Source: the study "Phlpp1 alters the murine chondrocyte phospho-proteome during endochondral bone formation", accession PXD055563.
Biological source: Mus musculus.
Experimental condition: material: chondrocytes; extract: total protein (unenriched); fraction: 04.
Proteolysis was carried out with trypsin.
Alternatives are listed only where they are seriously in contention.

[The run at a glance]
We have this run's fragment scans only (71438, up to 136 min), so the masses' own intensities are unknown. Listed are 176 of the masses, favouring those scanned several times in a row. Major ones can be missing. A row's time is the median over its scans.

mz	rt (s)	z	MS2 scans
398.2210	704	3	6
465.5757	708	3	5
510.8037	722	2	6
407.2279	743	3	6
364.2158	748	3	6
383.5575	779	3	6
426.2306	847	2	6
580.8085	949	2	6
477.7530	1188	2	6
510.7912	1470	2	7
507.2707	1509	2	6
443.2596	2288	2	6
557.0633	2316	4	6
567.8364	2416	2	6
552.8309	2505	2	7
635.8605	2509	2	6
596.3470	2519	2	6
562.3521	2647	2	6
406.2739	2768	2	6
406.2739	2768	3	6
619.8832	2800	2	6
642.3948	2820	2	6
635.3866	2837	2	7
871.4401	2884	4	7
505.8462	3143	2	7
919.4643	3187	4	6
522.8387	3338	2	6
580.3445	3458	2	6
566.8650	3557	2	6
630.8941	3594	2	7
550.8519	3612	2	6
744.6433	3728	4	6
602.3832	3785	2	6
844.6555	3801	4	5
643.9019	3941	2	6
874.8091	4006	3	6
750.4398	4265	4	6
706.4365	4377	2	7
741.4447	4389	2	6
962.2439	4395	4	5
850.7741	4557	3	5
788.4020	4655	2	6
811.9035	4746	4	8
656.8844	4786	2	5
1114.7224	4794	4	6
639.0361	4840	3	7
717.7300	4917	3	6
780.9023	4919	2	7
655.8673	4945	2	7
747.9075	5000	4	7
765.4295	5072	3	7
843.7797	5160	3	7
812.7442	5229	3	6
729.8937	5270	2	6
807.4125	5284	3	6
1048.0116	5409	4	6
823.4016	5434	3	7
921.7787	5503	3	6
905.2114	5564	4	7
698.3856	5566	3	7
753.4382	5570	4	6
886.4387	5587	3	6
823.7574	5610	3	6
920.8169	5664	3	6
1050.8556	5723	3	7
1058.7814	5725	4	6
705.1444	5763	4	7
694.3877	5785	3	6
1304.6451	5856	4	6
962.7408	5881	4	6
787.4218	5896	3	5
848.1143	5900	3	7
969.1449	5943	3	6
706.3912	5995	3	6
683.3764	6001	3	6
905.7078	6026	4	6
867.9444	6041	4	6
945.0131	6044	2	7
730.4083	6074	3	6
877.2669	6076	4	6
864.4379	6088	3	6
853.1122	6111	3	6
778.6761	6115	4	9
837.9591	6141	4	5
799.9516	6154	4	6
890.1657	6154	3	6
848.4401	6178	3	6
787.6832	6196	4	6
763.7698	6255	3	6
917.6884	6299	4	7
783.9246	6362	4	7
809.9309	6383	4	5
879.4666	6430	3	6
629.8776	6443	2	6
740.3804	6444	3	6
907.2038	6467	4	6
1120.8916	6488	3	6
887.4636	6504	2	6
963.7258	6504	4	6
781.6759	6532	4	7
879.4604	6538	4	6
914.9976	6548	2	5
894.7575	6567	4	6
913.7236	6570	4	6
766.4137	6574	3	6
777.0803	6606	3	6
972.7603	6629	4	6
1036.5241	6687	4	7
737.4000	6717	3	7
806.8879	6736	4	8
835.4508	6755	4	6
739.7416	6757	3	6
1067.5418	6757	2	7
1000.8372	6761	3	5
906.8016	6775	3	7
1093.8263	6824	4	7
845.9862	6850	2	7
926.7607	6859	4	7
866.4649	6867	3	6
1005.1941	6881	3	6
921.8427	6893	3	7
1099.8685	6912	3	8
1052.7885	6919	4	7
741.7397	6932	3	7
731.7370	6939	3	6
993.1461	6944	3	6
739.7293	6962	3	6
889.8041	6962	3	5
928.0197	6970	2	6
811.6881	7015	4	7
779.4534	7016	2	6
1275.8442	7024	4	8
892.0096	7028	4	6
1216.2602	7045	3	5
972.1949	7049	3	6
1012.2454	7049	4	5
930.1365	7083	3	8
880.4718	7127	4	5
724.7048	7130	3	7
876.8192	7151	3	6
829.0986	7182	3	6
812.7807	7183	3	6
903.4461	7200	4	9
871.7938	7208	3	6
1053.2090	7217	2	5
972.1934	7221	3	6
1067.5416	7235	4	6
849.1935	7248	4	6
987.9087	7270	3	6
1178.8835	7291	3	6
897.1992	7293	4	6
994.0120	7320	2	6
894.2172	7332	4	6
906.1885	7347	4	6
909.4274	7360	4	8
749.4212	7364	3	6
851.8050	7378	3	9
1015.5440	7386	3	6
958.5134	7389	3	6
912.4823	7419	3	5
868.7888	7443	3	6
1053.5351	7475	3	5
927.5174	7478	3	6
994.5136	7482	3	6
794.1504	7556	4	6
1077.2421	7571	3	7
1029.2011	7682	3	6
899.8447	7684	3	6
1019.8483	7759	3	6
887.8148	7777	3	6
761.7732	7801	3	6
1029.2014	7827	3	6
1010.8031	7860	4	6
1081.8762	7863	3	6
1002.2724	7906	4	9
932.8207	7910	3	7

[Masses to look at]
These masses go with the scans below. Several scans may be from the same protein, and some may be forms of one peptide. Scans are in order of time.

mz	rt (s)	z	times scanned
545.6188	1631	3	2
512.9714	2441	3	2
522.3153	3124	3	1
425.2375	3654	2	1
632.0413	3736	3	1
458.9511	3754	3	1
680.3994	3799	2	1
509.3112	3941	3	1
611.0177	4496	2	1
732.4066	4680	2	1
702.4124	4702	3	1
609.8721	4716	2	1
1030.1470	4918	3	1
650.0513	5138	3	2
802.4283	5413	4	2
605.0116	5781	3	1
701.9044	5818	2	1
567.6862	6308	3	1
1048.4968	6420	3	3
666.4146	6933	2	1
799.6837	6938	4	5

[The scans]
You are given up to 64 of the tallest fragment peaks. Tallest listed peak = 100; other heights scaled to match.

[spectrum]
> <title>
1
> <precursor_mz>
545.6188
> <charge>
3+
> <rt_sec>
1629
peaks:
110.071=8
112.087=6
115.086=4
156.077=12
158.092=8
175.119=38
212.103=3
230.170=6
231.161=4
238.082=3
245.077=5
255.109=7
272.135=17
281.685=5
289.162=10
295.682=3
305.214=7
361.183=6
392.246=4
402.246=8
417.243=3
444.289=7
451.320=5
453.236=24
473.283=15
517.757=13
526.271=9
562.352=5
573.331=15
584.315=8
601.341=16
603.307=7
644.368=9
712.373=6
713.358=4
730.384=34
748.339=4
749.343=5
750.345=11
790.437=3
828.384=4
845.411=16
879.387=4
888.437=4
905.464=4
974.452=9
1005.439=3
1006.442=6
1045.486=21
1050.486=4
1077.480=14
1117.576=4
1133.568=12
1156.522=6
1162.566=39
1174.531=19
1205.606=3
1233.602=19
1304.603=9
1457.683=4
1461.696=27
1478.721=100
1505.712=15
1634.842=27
Suggested sequence: (tmtpro)-REAEDEQAINR
Confidence in the match: secure
Protein: HEAT repeat-containing protein 1 (Heatr1, G3X9B1)
Peak annotations:
112.09 → imm. R-NH3
158.09 → y1-NH3
175.12 → y1
231.16 → b1^2
245.08 → internal ED
272.14 → y2-NH3
289.16 → y2
295.68 → b2^2
305.21 → intact tag
402.25 → y3
453.24 → b5^2
473.28 → y4
517.76 → b6^2
573.33 → b2-NH3
584.32 → y5-NH3
601.34 → y5
644.37 → b3-NH3
712.37 → y6-H2O
713.36 → y6-NH3
730.38 → y6
790.44 → b4
828.38 → y7-NH3
845.41 → y7
888.44 → b5-NH3
905.46 → b5
974.45 → y8
1045.49 → y9
1156.52 → y10-H2O
1162.57 → b7
1174.53 → y10
1205.61 → a8
1233.60 → b8
1634.84 → precursor

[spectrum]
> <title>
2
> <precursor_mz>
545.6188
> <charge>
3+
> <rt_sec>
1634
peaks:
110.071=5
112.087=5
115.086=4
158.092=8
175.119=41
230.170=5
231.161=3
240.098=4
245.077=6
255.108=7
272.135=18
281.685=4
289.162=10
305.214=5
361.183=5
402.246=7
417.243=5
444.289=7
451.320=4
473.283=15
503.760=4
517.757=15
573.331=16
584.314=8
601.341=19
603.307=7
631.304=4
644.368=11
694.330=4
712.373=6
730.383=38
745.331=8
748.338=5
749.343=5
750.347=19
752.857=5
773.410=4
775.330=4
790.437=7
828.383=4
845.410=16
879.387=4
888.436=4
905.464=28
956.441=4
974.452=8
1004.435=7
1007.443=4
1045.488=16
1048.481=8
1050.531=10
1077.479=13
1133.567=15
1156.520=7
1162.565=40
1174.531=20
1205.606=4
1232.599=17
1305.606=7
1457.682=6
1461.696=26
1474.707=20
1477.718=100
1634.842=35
The same precursor as scan 1 and at about the same time. Recurring here: scan 1's y3, y4, y5, y6, y7, y8, y9 and y10.
Suggested sequence: (tmtpro)-REAEDEQAINR
Confidence in the match: secure
Protein: HEAT repeat-containing protein 1 (Heatr1, G3X9B1)
Peak annotations:
112.09 → imm. R-NH3
158.09 → y1-NH3
175.12 → y1
231.16 → b1^2
245.08 → internal ED
272.14 → y2-NH3
289.16 → y2
305.21 → intact tag
402.25 → y3
473.28 → y4
517.76 → b6^2
573.33 → b2-NH3
584.31 → y5-NH3
601.34 → y5
644.37 → b3-NH3
712.37 → y6-H2O
730.38 → y6
773.41 → b4-NH3
790.44 → b4
828.38 → y7-NH3
845.41 → y7
888.44 → b5-NH3
905.46 → b5
956.44 → y8-H2O
974.45 → y8
1045.49 → y9
1156.52 → y10-H2O
1162.57 → b7
1174.53 → y10
1634.84 → precursor

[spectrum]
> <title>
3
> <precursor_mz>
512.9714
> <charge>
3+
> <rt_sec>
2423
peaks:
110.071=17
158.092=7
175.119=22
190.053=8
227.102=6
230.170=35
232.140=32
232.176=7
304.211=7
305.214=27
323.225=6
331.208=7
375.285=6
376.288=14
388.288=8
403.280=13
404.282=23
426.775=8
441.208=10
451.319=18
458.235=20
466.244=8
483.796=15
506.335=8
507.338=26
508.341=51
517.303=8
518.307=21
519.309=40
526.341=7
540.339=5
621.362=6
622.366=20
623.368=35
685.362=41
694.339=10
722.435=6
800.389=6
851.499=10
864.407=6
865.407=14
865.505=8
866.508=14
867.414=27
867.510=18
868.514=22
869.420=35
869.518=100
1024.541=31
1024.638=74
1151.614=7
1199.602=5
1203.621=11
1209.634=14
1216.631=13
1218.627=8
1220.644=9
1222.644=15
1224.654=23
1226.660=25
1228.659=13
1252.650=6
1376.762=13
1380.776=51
Suggested sequence: (tmtpro)-K(tmtpro)DNIPEGR
Confidence in the match: probable
Protein: Complement C3 (C3, Q2UVX4, Bos taurus), a common contaminant
Peak annotations:
158.09 → y1-NH3
175.12 → y1
232.14 → y2
305.21 → intact tag
426.78 → b2^2
441.21 → y4-NH3
458.24 → y4
483.80 → b3^2
540.34 → b4^2
685.36 → y6
800.39 → y7

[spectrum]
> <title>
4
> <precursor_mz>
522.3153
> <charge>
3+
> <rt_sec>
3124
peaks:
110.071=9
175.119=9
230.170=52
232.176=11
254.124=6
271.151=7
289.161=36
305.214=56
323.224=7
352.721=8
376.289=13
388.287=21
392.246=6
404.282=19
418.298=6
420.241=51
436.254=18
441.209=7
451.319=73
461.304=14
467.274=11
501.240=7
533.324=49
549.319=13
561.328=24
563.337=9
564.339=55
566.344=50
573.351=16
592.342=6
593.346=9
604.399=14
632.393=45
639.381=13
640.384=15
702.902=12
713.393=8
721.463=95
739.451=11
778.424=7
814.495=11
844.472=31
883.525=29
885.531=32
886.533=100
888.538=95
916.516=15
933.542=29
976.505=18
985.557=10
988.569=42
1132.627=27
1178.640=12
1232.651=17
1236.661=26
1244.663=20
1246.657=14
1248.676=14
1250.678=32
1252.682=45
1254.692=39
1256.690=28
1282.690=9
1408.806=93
Suggested sequence: (tmtpro)-DLVPDNRK(tmtpro)
Confidence in the match: secure
Protein: RNA transcription, translation and transport factor protein (RTRAF, Q9CQE8)
Peak annotations:
305.21 → intact tag
352.72 → y3-NH3^2
392.25 → a1
420.24 → b1
451.32 → y1
467.27 → y5^2
533.32 → b2
573.35 → y7^2
604.40 → a3
632.39 → b3
721.46 → y3
844.47 → b5
916.52 → y5-NH3
933.54 → y5

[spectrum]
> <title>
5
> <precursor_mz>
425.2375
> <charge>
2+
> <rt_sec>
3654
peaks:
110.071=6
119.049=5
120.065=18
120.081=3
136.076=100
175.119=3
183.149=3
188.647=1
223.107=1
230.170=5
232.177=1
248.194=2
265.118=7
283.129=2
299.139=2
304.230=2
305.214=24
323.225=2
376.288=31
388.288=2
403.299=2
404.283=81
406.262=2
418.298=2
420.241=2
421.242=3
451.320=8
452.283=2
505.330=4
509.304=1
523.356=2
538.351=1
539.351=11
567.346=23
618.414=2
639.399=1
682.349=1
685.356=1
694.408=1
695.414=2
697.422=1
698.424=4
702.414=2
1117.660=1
Suggested sequence: none found

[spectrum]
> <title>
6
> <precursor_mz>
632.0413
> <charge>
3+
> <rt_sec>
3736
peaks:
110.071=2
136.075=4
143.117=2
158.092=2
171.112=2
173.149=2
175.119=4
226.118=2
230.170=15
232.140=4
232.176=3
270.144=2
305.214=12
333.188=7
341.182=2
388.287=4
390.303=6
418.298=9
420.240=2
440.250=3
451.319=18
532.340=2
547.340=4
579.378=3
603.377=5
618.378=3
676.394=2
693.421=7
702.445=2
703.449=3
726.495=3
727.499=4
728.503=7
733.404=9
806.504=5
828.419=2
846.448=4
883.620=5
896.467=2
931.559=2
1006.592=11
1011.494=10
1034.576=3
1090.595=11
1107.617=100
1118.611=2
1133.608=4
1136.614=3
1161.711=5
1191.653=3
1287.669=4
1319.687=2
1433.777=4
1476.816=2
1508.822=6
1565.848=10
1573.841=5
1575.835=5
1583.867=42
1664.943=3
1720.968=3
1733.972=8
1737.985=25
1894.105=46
Suggested sequence: (tmtpro)-LEADYDK(tmtpro)K(tmtpro)
Confidence in the match: secure
Protein: Regulator of nonsense transcripts 1 (Upf1, Q9EPU0)
Peak annotations:
136.08 → imm. Y
305.21 → intact tag
390.30 → a1
418.30 → b1
451.32 → y1
547.34 → b2
618.38 → b3
733.40 → b4
883.62 → y2
896.47 → b5
1011.49 → b6
1161.71 → y4
1476.82 → y7
1894.11 → precursor

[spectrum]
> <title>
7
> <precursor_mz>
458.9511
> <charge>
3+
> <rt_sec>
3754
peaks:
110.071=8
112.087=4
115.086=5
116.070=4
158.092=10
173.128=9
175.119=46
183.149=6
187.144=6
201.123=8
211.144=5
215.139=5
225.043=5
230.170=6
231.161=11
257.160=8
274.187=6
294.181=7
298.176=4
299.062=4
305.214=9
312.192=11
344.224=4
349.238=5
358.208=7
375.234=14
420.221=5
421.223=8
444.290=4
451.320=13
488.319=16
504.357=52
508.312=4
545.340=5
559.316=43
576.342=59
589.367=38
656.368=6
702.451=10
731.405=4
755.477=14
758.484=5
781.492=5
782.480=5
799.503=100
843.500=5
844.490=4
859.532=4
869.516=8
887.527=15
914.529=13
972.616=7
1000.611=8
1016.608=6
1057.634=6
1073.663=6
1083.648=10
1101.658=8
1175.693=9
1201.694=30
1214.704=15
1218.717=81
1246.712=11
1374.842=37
Suggested sequence: (tmtpro)-RDPLTITVR
Confidence in the match: secure
Protein: Complement C3 (C3, Q2UVX4, Bos taurus), a common contaminant
Peak annotations:
112.09 → imm. R-NH3
158.09 → y1-NH3
173.13 → internal TV-CO
175.12 → y1
183.15 → internal PL-CO
187.14 → internal LT-CO
201.12 → internal TV
211.14 → internal PL
215.14 → internal LT
231.16 → b1^2
257.16 → y2-NH3
274.19 → y2
294.18 → internal PLT-H2O
305.21 → intact tag
312.19 → internal PLT
358.21 → y3-NH3
375.23 → y3
488.32 → y4
559.32 → b2-NH3
576.34 → b2
589.37 → y5
656.37 → b3-NH3
702.45 → y6
781.49 → y7-H2O
782.48 → y7-NH3
799.50 → y7
859.53 → a5
869.52 → b5-H2O
887.53 → b5
914.53 → y8
972.62 → a6
1000.61 → b6
1073.66 → a7
1083.65 → b7-H2O
1101.66 → b7
1374.84 → precursor

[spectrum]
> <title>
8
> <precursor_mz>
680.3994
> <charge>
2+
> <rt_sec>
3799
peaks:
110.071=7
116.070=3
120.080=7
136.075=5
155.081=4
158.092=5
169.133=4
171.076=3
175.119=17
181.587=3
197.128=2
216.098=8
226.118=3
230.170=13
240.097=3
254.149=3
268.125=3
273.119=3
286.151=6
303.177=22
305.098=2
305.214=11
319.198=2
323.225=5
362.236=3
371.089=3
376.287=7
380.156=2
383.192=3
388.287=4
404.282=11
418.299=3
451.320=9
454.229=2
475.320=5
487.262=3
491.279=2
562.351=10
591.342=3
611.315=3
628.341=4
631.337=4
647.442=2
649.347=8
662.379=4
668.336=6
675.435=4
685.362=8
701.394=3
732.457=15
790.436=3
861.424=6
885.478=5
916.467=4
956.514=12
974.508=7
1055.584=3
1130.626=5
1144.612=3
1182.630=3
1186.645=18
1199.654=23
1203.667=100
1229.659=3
Suggested sequence: (tmtpro)-VASLGPVEQR
Confidence in the match: secure
Protein: Protein arginine methyltransferase NDUFAF7, mitochondrial (Ndufaf7, Q9CWG8)
Peak annotations:
158.09 → y1-NH3
175.12 → y1
254.15 → internal GPV
286.15 → y2-NH3
303.18 → y2
305.21 → intact tag
376.29 → a1
383.19 → internal GPVE
404.28 → b1
454.23 → internal PVEQ
475.32 → b2
562.35 → b3
611.32 → y5-NH3
628.34 → y5
647.44 → a4
668.34 → y6-NH3
675.44 → b4
685.36 → y6
732.46 → b5
885.48 → y8
956.51 → y9

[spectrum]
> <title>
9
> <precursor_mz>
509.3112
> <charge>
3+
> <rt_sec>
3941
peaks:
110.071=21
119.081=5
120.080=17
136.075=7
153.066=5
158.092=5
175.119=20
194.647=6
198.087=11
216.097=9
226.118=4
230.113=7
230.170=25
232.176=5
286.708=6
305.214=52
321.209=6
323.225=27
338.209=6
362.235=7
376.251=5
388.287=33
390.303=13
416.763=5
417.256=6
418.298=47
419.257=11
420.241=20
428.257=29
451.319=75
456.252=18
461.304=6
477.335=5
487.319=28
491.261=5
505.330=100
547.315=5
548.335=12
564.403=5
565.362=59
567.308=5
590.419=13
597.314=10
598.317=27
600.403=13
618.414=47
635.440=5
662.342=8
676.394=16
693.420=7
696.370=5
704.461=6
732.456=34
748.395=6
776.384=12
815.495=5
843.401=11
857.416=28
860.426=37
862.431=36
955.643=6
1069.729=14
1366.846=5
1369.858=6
Suggested sequence: (tmtpro)-LSINTQNK(tmtpro)
Confidence in the match: secure
Protein: Complement C3 (C3, Q2UVX4, Bos taurus), a common contaminant
Peak annotations:
198.09 → internal NT-H2O
216.10 → internal NT
230.11 → internal TQ
305.21 → intact tag
390.30 → a1
418.30 → b1
451.32 → y1
477.34 → a2
487.32 → b2-H2O
505.33 → b2
548.34 → y2-NH3
565.36 → y2
590.42 → a3
600.40 → b3-H2O
618.41 → b3
676.39 → y3-NH3
693.42 → y3
704.46 → a4
732.46 → b4
815.50 → b5-H2O

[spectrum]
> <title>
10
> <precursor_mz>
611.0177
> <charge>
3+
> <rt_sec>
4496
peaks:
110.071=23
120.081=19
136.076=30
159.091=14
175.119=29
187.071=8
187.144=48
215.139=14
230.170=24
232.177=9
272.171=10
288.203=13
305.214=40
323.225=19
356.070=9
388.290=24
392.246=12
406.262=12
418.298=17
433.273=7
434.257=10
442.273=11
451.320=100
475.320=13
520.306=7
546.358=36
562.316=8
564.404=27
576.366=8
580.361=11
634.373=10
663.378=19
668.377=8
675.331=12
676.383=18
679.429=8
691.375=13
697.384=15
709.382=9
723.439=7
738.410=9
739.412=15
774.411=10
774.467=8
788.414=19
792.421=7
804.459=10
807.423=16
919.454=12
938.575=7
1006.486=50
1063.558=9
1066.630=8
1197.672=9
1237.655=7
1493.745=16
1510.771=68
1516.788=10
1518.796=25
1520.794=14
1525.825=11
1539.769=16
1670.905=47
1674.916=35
Suggested sequence: (tmtpro)-ESLMQFSK(tmtpro)PR
Confidence in the match: probable
Protein: Regulator of nonsense transcripts 1 (Upf1, Q9EPU0)
Peak annotations:
120.08 → imm. F
175.12 → y1
272.17 → y2
305.21 → intact tag
406.26 → a1
434.26 → b1
634.37 → b3
938.58 → y5
1066.63 → y6
1197.67 → y7

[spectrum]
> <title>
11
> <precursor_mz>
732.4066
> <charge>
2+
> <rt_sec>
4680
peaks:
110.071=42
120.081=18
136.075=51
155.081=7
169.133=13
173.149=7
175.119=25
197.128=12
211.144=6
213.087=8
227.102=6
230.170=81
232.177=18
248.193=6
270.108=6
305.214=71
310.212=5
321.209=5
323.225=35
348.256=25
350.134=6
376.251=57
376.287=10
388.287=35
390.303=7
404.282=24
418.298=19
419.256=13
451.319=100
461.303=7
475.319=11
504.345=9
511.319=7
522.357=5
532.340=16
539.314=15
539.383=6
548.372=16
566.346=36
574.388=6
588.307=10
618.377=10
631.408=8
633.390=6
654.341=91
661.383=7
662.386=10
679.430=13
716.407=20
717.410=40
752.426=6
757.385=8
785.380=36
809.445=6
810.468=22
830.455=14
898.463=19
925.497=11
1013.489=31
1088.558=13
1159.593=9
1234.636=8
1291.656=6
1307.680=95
Suggested sequence: (tmtpro)-AYDMLDK(tmtpro)
Confidence in the match: secure
Protein: HEAT repeat-containing protein 1 (Heatr1, G3X9B1)
Peak annotations:
136.08 → imm. Y
305.21 → intact tag
348.26 → a1
376.25 → b1
451.32 → y1
511.32 → a2
539.31 → b2
566.35 → y2
654.34 → b3
679.43 → y3
757.39 → a4
785.38 → b4
810.47 → y4
898.46 → b5
925.50 → y5
1013.49 → b6
1088.56 → y6

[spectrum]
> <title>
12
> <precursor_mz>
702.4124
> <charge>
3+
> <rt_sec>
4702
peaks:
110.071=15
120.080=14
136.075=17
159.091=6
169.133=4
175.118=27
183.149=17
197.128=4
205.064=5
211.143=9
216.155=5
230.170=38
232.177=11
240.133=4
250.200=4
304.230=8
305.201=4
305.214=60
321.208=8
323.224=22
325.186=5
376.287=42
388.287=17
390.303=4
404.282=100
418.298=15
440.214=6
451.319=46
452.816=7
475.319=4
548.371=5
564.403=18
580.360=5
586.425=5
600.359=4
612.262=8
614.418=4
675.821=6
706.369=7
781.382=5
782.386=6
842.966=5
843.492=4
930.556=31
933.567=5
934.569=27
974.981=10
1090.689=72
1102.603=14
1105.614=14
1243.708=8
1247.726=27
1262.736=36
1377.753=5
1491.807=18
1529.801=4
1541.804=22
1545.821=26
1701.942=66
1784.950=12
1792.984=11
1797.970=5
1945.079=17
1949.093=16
Suggested sequence: (tmtpro)-VPINDGN(deam)GEAILK(tmtpro)R
Confidence in the match: secure
Protein: Complement C3 (C3, Q2UVX4, Bos taurus), a common contaminant
Peak annotations:
175.12 → y1
305.21 → intact tag
325.19 → internal PIN
376.29 → a1
404.28 → b1
440.21 → internal PIND
452.82 → y5^2
586.43 → a3
612.26 → internal PINDGN(deam)
614.42 → b3
842.97 → y13-NH3^2
843.49 → b5
1090.69 → y7
1262.74 → y9
1377.75 → y10
1491.81 → y11
1701.94 → y13

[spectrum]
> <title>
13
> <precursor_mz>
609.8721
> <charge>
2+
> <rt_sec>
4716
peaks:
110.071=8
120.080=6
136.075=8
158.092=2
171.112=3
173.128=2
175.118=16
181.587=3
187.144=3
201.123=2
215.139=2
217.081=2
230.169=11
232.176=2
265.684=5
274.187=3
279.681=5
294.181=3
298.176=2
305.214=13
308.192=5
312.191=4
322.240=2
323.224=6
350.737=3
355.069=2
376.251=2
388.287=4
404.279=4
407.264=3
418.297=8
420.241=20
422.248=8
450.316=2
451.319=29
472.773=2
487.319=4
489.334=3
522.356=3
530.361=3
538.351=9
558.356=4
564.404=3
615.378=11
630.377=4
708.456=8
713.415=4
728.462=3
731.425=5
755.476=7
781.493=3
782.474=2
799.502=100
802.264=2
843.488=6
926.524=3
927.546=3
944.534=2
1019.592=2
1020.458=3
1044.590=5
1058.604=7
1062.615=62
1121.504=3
Compared with scan 7, this peptide measures about 156.10 Da lighter. Recurring here: scan 7's y1, y2 and y7. Moved by the same mass: that scan's b2 to 420.24 (b1 here), b5 to 731.43 (b4 here).
Suggested sequence: (tmtpro)-DPLTITVR
Confidence in the match: secure
Protein: Complement C3 (C3, Q2UVX4, Bos taurus), a common contaminant
Peak annotations:
158.09 → y1-NH3
175.12 → y1
274.19 → y2
294.18 → internal PLT-H2O
305.21 → intact tag
312.19 → internal PLT
420.24 → b1
630.38 → b3
713.42 → b4-H2O
731.43 → b4
781.49 → y7-H2O
782.47 → y7-NH3
799.50 → y7
927.55 → b6-H2O

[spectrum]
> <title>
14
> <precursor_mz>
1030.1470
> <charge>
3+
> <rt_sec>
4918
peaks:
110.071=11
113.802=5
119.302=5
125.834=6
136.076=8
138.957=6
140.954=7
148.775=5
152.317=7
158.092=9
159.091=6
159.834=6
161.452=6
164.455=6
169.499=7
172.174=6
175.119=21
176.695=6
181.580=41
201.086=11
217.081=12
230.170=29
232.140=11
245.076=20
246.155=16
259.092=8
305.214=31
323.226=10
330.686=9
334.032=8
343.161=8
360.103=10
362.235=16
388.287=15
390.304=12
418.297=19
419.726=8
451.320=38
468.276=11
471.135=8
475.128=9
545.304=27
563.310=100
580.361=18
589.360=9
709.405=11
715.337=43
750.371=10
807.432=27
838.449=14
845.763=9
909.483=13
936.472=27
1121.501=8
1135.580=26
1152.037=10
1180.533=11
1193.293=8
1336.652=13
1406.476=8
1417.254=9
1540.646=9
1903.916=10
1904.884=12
Suggested sequence: (tmtpro)-GSNPFEDEDDEELATPEAEEEK(tmtpro)
Confidence in the match: secure
Protein: Exocyst complex component 8 (Exoc8, Q6PGF7)
Peak annotations:
305.21 → intact tag
360.10 → internal DED
362.24 → b1
419.73 → y4^2
451.32 → y1
475.13 → internal DEDD
545.30 → b3-H2O
563.31 → b3
580.36 → y2
709.41 → y3
807.43 → b5
838.45 → y4
909.48 → y5
936.47 → b6
1135.58 → y7
1180.53 → b8

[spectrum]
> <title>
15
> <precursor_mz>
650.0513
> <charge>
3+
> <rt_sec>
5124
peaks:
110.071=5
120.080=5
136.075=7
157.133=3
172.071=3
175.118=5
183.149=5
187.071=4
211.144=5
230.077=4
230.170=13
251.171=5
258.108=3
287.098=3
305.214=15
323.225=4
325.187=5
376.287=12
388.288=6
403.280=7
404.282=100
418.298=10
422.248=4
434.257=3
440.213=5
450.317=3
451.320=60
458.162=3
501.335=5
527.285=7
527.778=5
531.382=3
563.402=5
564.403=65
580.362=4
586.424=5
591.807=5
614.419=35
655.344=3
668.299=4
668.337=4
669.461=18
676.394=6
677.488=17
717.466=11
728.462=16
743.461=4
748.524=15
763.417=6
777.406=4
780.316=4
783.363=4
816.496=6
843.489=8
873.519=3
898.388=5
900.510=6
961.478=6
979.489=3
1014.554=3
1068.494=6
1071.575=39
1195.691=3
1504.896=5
Against scan 12, the neutral mass is about 157.08 Da lighter. Shared peaks include that scan's b1, b3 and b5.
Suggested sequence: (tmtpro)-VPINDGNGEAILK(tmtpro)
Confidence in the match: secure
Protein: Complement C3 (C3, Q2UVX4, Bos taurus), a common contaminant
Peak annotations:
172.07 → internal GN
183.15 → internal PI-CO
187.07 → internal GE
211.14 → internal PI
230.08 → internal ND
258.11 → internal GEA
287.10 → internal NDG
305.21 → intact tag
325.19 → internal PIN
376.29 → a1
404.28 → b1
440.21 → internal PIND
451.32 → y1
501.34 → b2
564.40 → y2
586.42 → a3
614.42 → b3
677.49 → y3
728.46 → b4
748.52 → y4
843.49 → b5
900.51 → b6
1014.55 → b7
1071.58 → b8

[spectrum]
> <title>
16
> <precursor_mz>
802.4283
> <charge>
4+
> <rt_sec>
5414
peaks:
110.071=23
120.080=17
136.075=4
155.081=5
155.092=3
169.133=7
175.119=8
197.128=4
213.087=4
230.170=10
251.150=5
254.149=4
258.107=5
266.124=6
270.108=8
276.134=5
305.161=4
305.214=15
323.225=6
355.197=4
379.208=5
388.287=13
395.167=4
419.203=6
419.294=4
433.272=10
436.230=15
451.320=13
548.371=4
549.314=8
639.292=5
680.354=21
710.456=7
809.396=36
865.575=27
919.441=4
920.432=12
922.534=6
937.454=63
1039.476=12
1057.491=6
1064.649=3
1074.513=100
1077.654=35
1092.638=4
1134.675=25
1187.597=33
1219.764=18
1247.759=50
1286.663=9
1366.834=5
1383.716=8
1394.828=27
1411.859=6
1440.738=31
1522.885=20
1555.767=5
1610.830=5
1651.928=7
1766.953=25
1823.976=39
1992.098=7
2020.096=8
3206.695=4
Suggested sequence: (tmtpro)-QK(tmtpro)PDGIFQEDGPVIHQEMIGGFR
Confidence in the match: secure
Protein: Complement C3 (C3, Q2UVX4, Bos taurus), a common contaminant
Peak annotations:
110.07 → imm. H
120.08 → imm. F
155.08 → internal GP
169.13 → internal PV-CO
175.12 → y1
197.13 → internal PV
213.09 → internal PD
251.15 → internal IH
254.15 → internal GPV
258.11 → internal QE
266.12 → internal HQ
270.11 → internal PDG
276.13 → internal FQ
305.16 → y2-NH3
305.21 → intact tag
379.21 → y3
395.17 → internal HQE
419.20 → y4-NH3
433.27 → b1
436.23 → y4
549.31 → y5
680.35 → y6
809.40 → y7
865.58 → b2
919.44 → y8-H2O
920.43 → y8-NH3
937.45 → y8
1057.49 → y9-NH3
1074.51 → y9
1077.65 → b4
1134.68 → b5
1187.60 → y10
1219.76 → a6
1247.76 → b6
1286.66 → y11
1366.83 → a7
1383.72 → y12
1394.83 → b7
1440.74 → y13
1522.89 → b8
1555.77 → y14
1651.93 → b9
1766.95 → b10
1823.98 → b11
1992.10 → a13
2020.10 → b13
3206.70 → precursor

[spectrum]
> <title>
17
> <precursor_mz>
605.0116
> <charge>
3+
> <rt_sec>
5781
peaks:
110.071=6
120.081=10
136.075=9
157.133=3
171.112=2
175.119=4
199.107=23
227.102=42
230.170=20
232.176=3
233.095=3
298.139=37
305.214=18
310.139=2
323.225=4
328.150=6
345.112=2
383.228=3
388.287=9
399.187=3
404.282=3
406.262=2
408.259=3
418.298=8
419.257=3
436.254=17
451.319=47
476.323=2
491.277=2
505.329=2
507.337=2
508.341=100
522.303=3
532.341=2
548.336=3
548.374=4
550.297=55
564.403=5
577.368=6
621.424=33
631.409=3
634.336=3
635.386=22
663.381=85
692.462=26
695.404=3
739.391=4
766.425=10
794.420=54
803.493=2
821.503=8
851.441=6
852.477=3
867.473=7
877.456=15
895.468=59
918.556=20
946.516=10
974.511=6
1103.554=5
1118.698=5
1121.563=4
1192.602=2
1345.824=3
Suggested sequence: (tmtpro)-MNLMTPEALGK(tmtpro)
Confidence in the match: secure
Protein: Exocyst complex component 8 (Exoc8, Q6PGF7)
Peak annotations:
171.11 → internal LG
199.11 → internal TP
227.10 → internal PE
233.10 → internal MT
298.14 → internal PEA
305.21 → intact tag
310.14 → internal TPE-H2O
328.15 → internal TPE
399.19 → internal TPEA
408.26 → a1
436.25 → b1
451.32 → y1
508.34 → y2
522.30 → a2
550.30 → b2
621.42 → y3
635.39 → a3
663.38 → b3
692.46 → y4
766.43 → a4
794.42 → b4
803.49 → y5-H2O
821.50 → y5
867.47 → a5
877.46 → b5-H2O
895.47 → b5
918.56 → y6
974.51 → b6-H2O
1103.55 → b7-H2O
1121.56 → b7
1192.60 → b8

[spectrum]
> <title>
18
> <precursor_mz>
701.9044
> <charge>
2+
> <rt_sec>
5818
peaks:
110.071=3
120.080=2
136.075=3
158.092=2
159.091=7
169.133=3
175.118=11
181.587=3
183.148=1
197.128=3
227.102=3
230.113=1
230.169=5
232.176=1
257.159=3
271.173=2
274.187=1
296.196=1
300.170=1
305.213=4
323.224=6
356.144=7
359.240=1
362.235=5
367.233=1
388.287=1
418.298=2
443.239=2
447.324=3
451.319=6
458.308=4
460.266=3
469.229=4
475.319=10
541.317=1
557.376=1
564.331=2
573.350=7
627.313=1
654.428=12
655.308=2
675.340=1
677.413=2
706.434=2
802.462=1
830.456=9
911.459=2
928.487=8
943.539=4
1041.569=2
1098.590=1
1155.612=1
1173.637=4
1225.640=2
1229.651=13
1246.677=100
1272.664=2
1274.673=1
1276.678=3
Suggested sequence: (tmtpro)-GLPEELWVR
Confidence in the match: secure
Protein: HEAT repeat-containing protein 1 (Heatr1, G3X9B1)
Peak annotations:
158.09 → y1-NH3
159.09 → imm. W
175.12 → y1
257.16 → y2-NH3
274.19 → y2
305.21 → intact tag
356.14 → internal PEE
362.24 → b1
443.24 → y3-NH3
447.32 → a2
460.27 → y3
469.23 → internal LPEE
475.32 → b2
573.35 → y4
655.31 → internal PEELW
802.46 → a5
830.46 → b5
911.46 → y7-NH3
928.49 → y7
943.54 → b6
1041.57 → y8

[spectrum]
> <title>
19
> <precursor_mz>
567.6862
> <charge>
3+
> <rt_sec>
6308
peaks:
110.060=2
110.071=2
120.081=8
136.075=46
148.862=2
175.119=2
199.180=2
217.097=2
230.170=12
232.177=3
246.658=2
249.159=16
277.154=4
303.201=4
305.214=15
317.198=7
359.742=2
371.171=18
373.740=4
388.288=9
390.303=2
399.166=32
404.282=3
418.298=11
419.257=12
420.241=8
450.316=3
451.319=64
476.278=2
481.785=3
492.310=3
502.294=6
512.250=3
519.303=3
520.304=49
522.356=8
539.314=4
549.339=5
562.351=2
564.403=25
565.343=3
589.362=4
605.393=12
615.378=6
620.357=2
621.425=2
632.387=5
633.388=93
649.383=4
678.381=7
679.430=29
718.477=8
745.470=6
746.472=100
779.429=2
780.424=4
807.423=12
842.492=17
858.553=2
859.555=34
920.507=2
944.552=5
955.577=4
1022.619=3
Suggested sequence: (tmtpro)-NTLIIYLDK(tmtpro)
Confidence in the match: probable
Protein: Complement C3 (C3, Q2UVX4, Bos taurus), a common contaminant
Peak annotations:
136.08 → imm. Y
249.16 → internal IY-CO
277.15 → internal IY
305.21 → intact tag
419.26 → b1
451.32 → y1
492.31 → a2
502.29 → b2-H2O
520.30 → b2
605.39 → a3
615.38 → b3-H2O
633.39 → b3
679.43 → y3
718.48 → a4
746.47 → b4
842.49 → y4
859.56 → b5
955.58 → y5
1022.62 → b6

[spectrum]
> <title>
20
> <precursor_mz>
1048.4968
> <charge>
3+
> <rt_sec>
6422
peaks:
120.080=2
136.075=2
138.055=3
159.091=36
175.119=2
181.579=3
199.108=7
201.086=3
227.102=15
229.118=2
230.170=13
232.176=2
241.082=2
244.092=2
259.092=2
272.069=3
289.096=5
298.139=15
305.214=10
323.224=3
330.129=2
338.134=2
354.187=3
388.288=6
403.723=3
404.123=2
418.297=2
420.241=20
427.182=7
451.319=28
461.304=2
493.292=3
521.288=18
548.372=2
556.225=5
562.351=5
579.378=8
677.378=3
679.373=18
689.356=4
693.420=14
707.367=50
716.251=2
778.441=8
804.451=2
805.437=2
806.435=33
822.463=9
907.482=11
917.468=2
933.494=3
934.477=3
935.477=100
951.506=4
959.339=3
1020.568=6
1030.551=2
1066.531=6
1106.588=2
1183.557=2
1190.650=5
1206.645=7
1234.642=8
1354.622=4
Suggested sequence: (tmtpro)-DTWVELWPEAEEC(cam)QDEENQK(tmtpro)
Confidence in the match: secure
Protein: Complement C3 (C3, Q2UVX4, Bos taurus), a common contaminant
Peak annotations:
159.09 → imm. W
199.11 → internal PE-CO
201.09 → internal EA
227.10 → internal PE
229.12 → internal VE
241.08 → internal EE-H2O
244.09 → internal QD
259.09 → internal EE
289.10 → internal C(cam)Q
298.14 → internal PEA
305.21 → intact tag
330.13 → internal EAE
404.12 → internal C(cam)QD
420.24 → b1
427.18 → internal PEAE
451.32 → y1
493.29 → a2
521.29 → b2
556.23 → internal PEAEE
562.35 → y2-NH3
579.38 → y2
679.37 → a3
689.36 → b3-H2O
693.42 → y3
707.37 → b3
716.25 → internal PEAEEC(cam)
778.44 → a4
804.45 → y4-H2O
805.44 → y4-NH3
806.44 → b4
822.46 → y4
907.48 → a5
917.47 → b5-H2O
933.49 → y5-H2O
934.48 → y5-NH3
935.48 → b5
951.51 → y5
1030.55 → b6-H2O
1066.53 → y6
1206.65 → a7
1234.64 → b7
1354.62 → y8

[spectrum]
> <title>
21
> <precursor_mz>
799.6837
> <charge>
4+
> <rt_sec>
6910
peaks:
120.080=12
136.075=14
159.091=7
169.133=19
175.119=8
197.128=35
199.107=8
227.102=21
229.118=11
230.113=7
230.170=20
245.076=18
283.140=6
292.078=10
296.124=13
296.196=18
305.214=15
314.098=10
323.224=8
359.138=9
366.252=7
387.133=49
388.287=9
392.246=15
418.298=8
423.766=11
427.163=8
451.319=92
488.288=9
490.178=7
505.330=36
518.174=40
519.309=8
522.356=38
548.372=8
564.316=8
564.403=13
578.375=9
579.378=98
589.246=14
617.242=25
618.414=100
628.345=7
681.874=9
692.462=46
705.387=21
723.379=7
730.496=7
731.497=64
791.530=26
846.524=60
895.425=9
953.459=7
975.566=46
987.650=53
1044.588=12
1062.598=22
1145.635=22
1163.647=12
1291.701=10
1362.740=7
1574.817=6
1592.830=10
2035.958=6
Suggested sequence: (tmtpro)-SILIDESTQATEPEC(cam)MVPVVLGAK(tmtpro)
Confidence in the match: secure
Protein: Regulator of nonsense transcripts 1 (Upf1, Q9EPU0)
Peak annotations:
169.13 → internal VP-CO
197.13 → internal VP
199.11 → internal EP-CO
227.10 → internal EP
229.12 → internal ID
230.11 → internal TQ
245.08 → internal DE
292.08 → internal C(cam)M
296.20 → internal VPV
305.21 → intact tag
387.13 → internal PEC(cam)
392.25 → b1
451.32 → y1
505.33 → b2
518.17 → internal PEC(cam)M
522.36 → y2
579.38 → y3
617.24 → internal PEC(cam)MV
618.41 → b3
692.46 → y4
731.50 → b4
791.53 → y5
846.52 → b5
975.57 → b6
987.65 → y7
1044.59 → b7-H2O
1062.60 → b7
1145.64 → b8-H2O
1163.65 → b8
1291.70 → b9
1362.74 → b10
1574.82 → b12-H2O
1592.83 → b12

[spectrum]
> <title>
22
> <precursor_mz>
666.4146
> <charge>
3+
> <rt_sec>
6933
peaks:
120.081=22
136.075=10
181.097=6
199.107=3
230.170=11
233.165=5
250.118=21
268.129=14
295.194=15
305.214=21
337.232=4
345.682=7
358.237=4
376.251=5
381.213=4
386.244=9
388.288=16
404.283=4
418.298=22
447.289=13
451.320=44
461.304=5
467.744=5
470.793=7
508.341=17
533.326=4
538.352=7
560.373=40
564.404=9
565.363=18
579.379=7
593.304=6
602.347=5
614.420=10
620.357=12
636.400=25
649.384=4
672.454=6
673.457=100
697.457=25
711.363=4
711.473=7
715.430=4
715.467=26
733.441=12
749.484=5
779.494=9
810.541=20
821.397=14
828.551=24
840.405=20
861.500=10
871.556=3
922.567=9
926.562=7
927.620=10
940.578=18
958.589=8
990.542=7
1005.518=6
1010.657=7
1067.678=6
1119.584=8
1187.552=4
Suggested sequence: (tmtpro)-IPVTIVTGYLGAGK(tmtpro)
Confidence in the match: secure
Protein: Zinc-regulated GTPase metalloprotein activator 1 (Zng1, Q8VEH6)
Peak annotations:
136.08 → imm. Y
305.21 → intact tag
418.30 → b1
451.32 → y1
508.34 → y2
579.38 → y3
614.42 → b3
636.40 → y4
697.46 → b4-H2O
715.47 → b4
749.48 → y5
810.54 → b5-H2O
828.55 → b5
927.62 → b6
1010.66 → b7-H2O
1067.68 → b8-H2O
Looks chimeric with: (tmtpro)-EYNEFAEVFLK(tmtpro), charge 3, m/z 666.37; its peaks: y2 564.40, b3 711.36, y3 711.47, b4 840.41, b7 1187.55

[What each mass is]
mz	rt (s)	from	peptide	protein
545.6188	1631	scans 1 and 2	(tmtpro)-REAEDEQAINR	Heatr1
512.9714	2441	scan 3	(tmtpro)-K(tmtpro)DNIPEGR	C3 of Bos taurus, a contaminant
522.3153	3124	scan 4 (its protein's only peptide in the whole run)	(tmtpro)-DLVPDNRK(tmtpro)	RTRAF (rests on one peptide)
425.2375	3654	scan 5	no label	-
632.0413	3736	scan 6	(tmtpro)-LEADYDK(tmtpro)K(tmtpro)	Upf1
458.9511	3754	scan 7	(tmtpro)-RDPLTITVR	C3 of Bos taurus, a contaminant
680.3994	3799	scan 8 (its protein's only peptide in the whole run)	(tmtpro)-VASLGPVEQR	Ndufaf7 (rests on one peptide)
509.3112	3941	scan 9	(tmtpro)-LSINTQNK(tmtpro)	C3 of Bos taurus, a contaminant
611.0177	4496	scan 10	(tmtpro)-ESLMQFSK(tmtpro)PR	Upf1
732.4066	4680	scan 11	(tmtpro)-AYDMLDK(tmtpro)	Heatr1
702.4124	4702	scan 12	(tmtpro)-VPINDGN(deam)GEAILK(tmtpro)R	C3 of Bos taurus, a contaminant
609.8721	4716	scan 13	(tmtpro)-DPLTITVR	C3 of Bos taurus, a contaminant
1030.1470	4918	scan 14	(tmtpro)-GSNPFEDEDDEELATPEAEEEK(tmtpro)	Exoc8
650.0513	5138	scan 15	(tmtpro)-VPINDGNGEAILK(tmtpro)	C3 of Bos taurus, a contaminant
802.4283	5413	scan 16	(tmtpro)-QK(tmtpro)PDGIFQEDGPVIHQEMIGGFR	C3 of Bos taurus, a contaminant
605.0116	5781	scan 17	(tmtpro)-MNLMTPEALGK(tmtpro)	Exoc8
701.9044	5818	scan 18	(tmtpro)-GLPEELWVR	Heatr1
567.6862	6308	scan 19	(tmtpro)-NTLIIYLDK(tmtpro)	C3 of Bos taurus, a contaminant
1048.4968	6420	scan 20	(tmtpro)-DTWVELWPEAEEC(cam)QDEENQK(tmtpro)	C3 of Bos taurus, a contaminant
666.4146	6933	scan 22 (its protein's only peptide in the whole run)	(tmtpro)-IPVTIVTGYLGAGK(tmtpro)	Zng1 (rests on one peptide)
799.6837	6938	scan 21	(tmtpro)-SILIDESTQATEPEC(cam)MVPVVLGAK(tmtpro)	Upf1

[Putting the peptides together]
- Scans 1, 2, 11 and 18: 3 peptides of HEAT repeat-containing protein 1 (Heatr1, G3X9B1). These scans cover residues 762-770, 1583-1589 and 1656-1666 of its 2143 residues.
- Scans 3, 7, 9, 12, 13, 15, 16, 19 and 20: 9 peptides of Complement C3 (C3, Q2UVX4, Bos taurus), a common contaminant. These scans cover residues 290-303, 407-423, 426-433, 1111-1133, 1440-1448 and 1623-1642 of its 1661 residues.
- Scans 6, 10 and 21: 3 peptides of Regulator of nonsense transcripts 1 (Upf1, Q9EPU0). These scans cover residues 307-314, 638-661 and 914-923 of its 1124 residues.
- Scans 14 and 17: 2 peptides of Exocyst complex component 8 (Exoc8, Q6PGF7). These scans cover residues 299-320 and 569-579 of its 716 residues.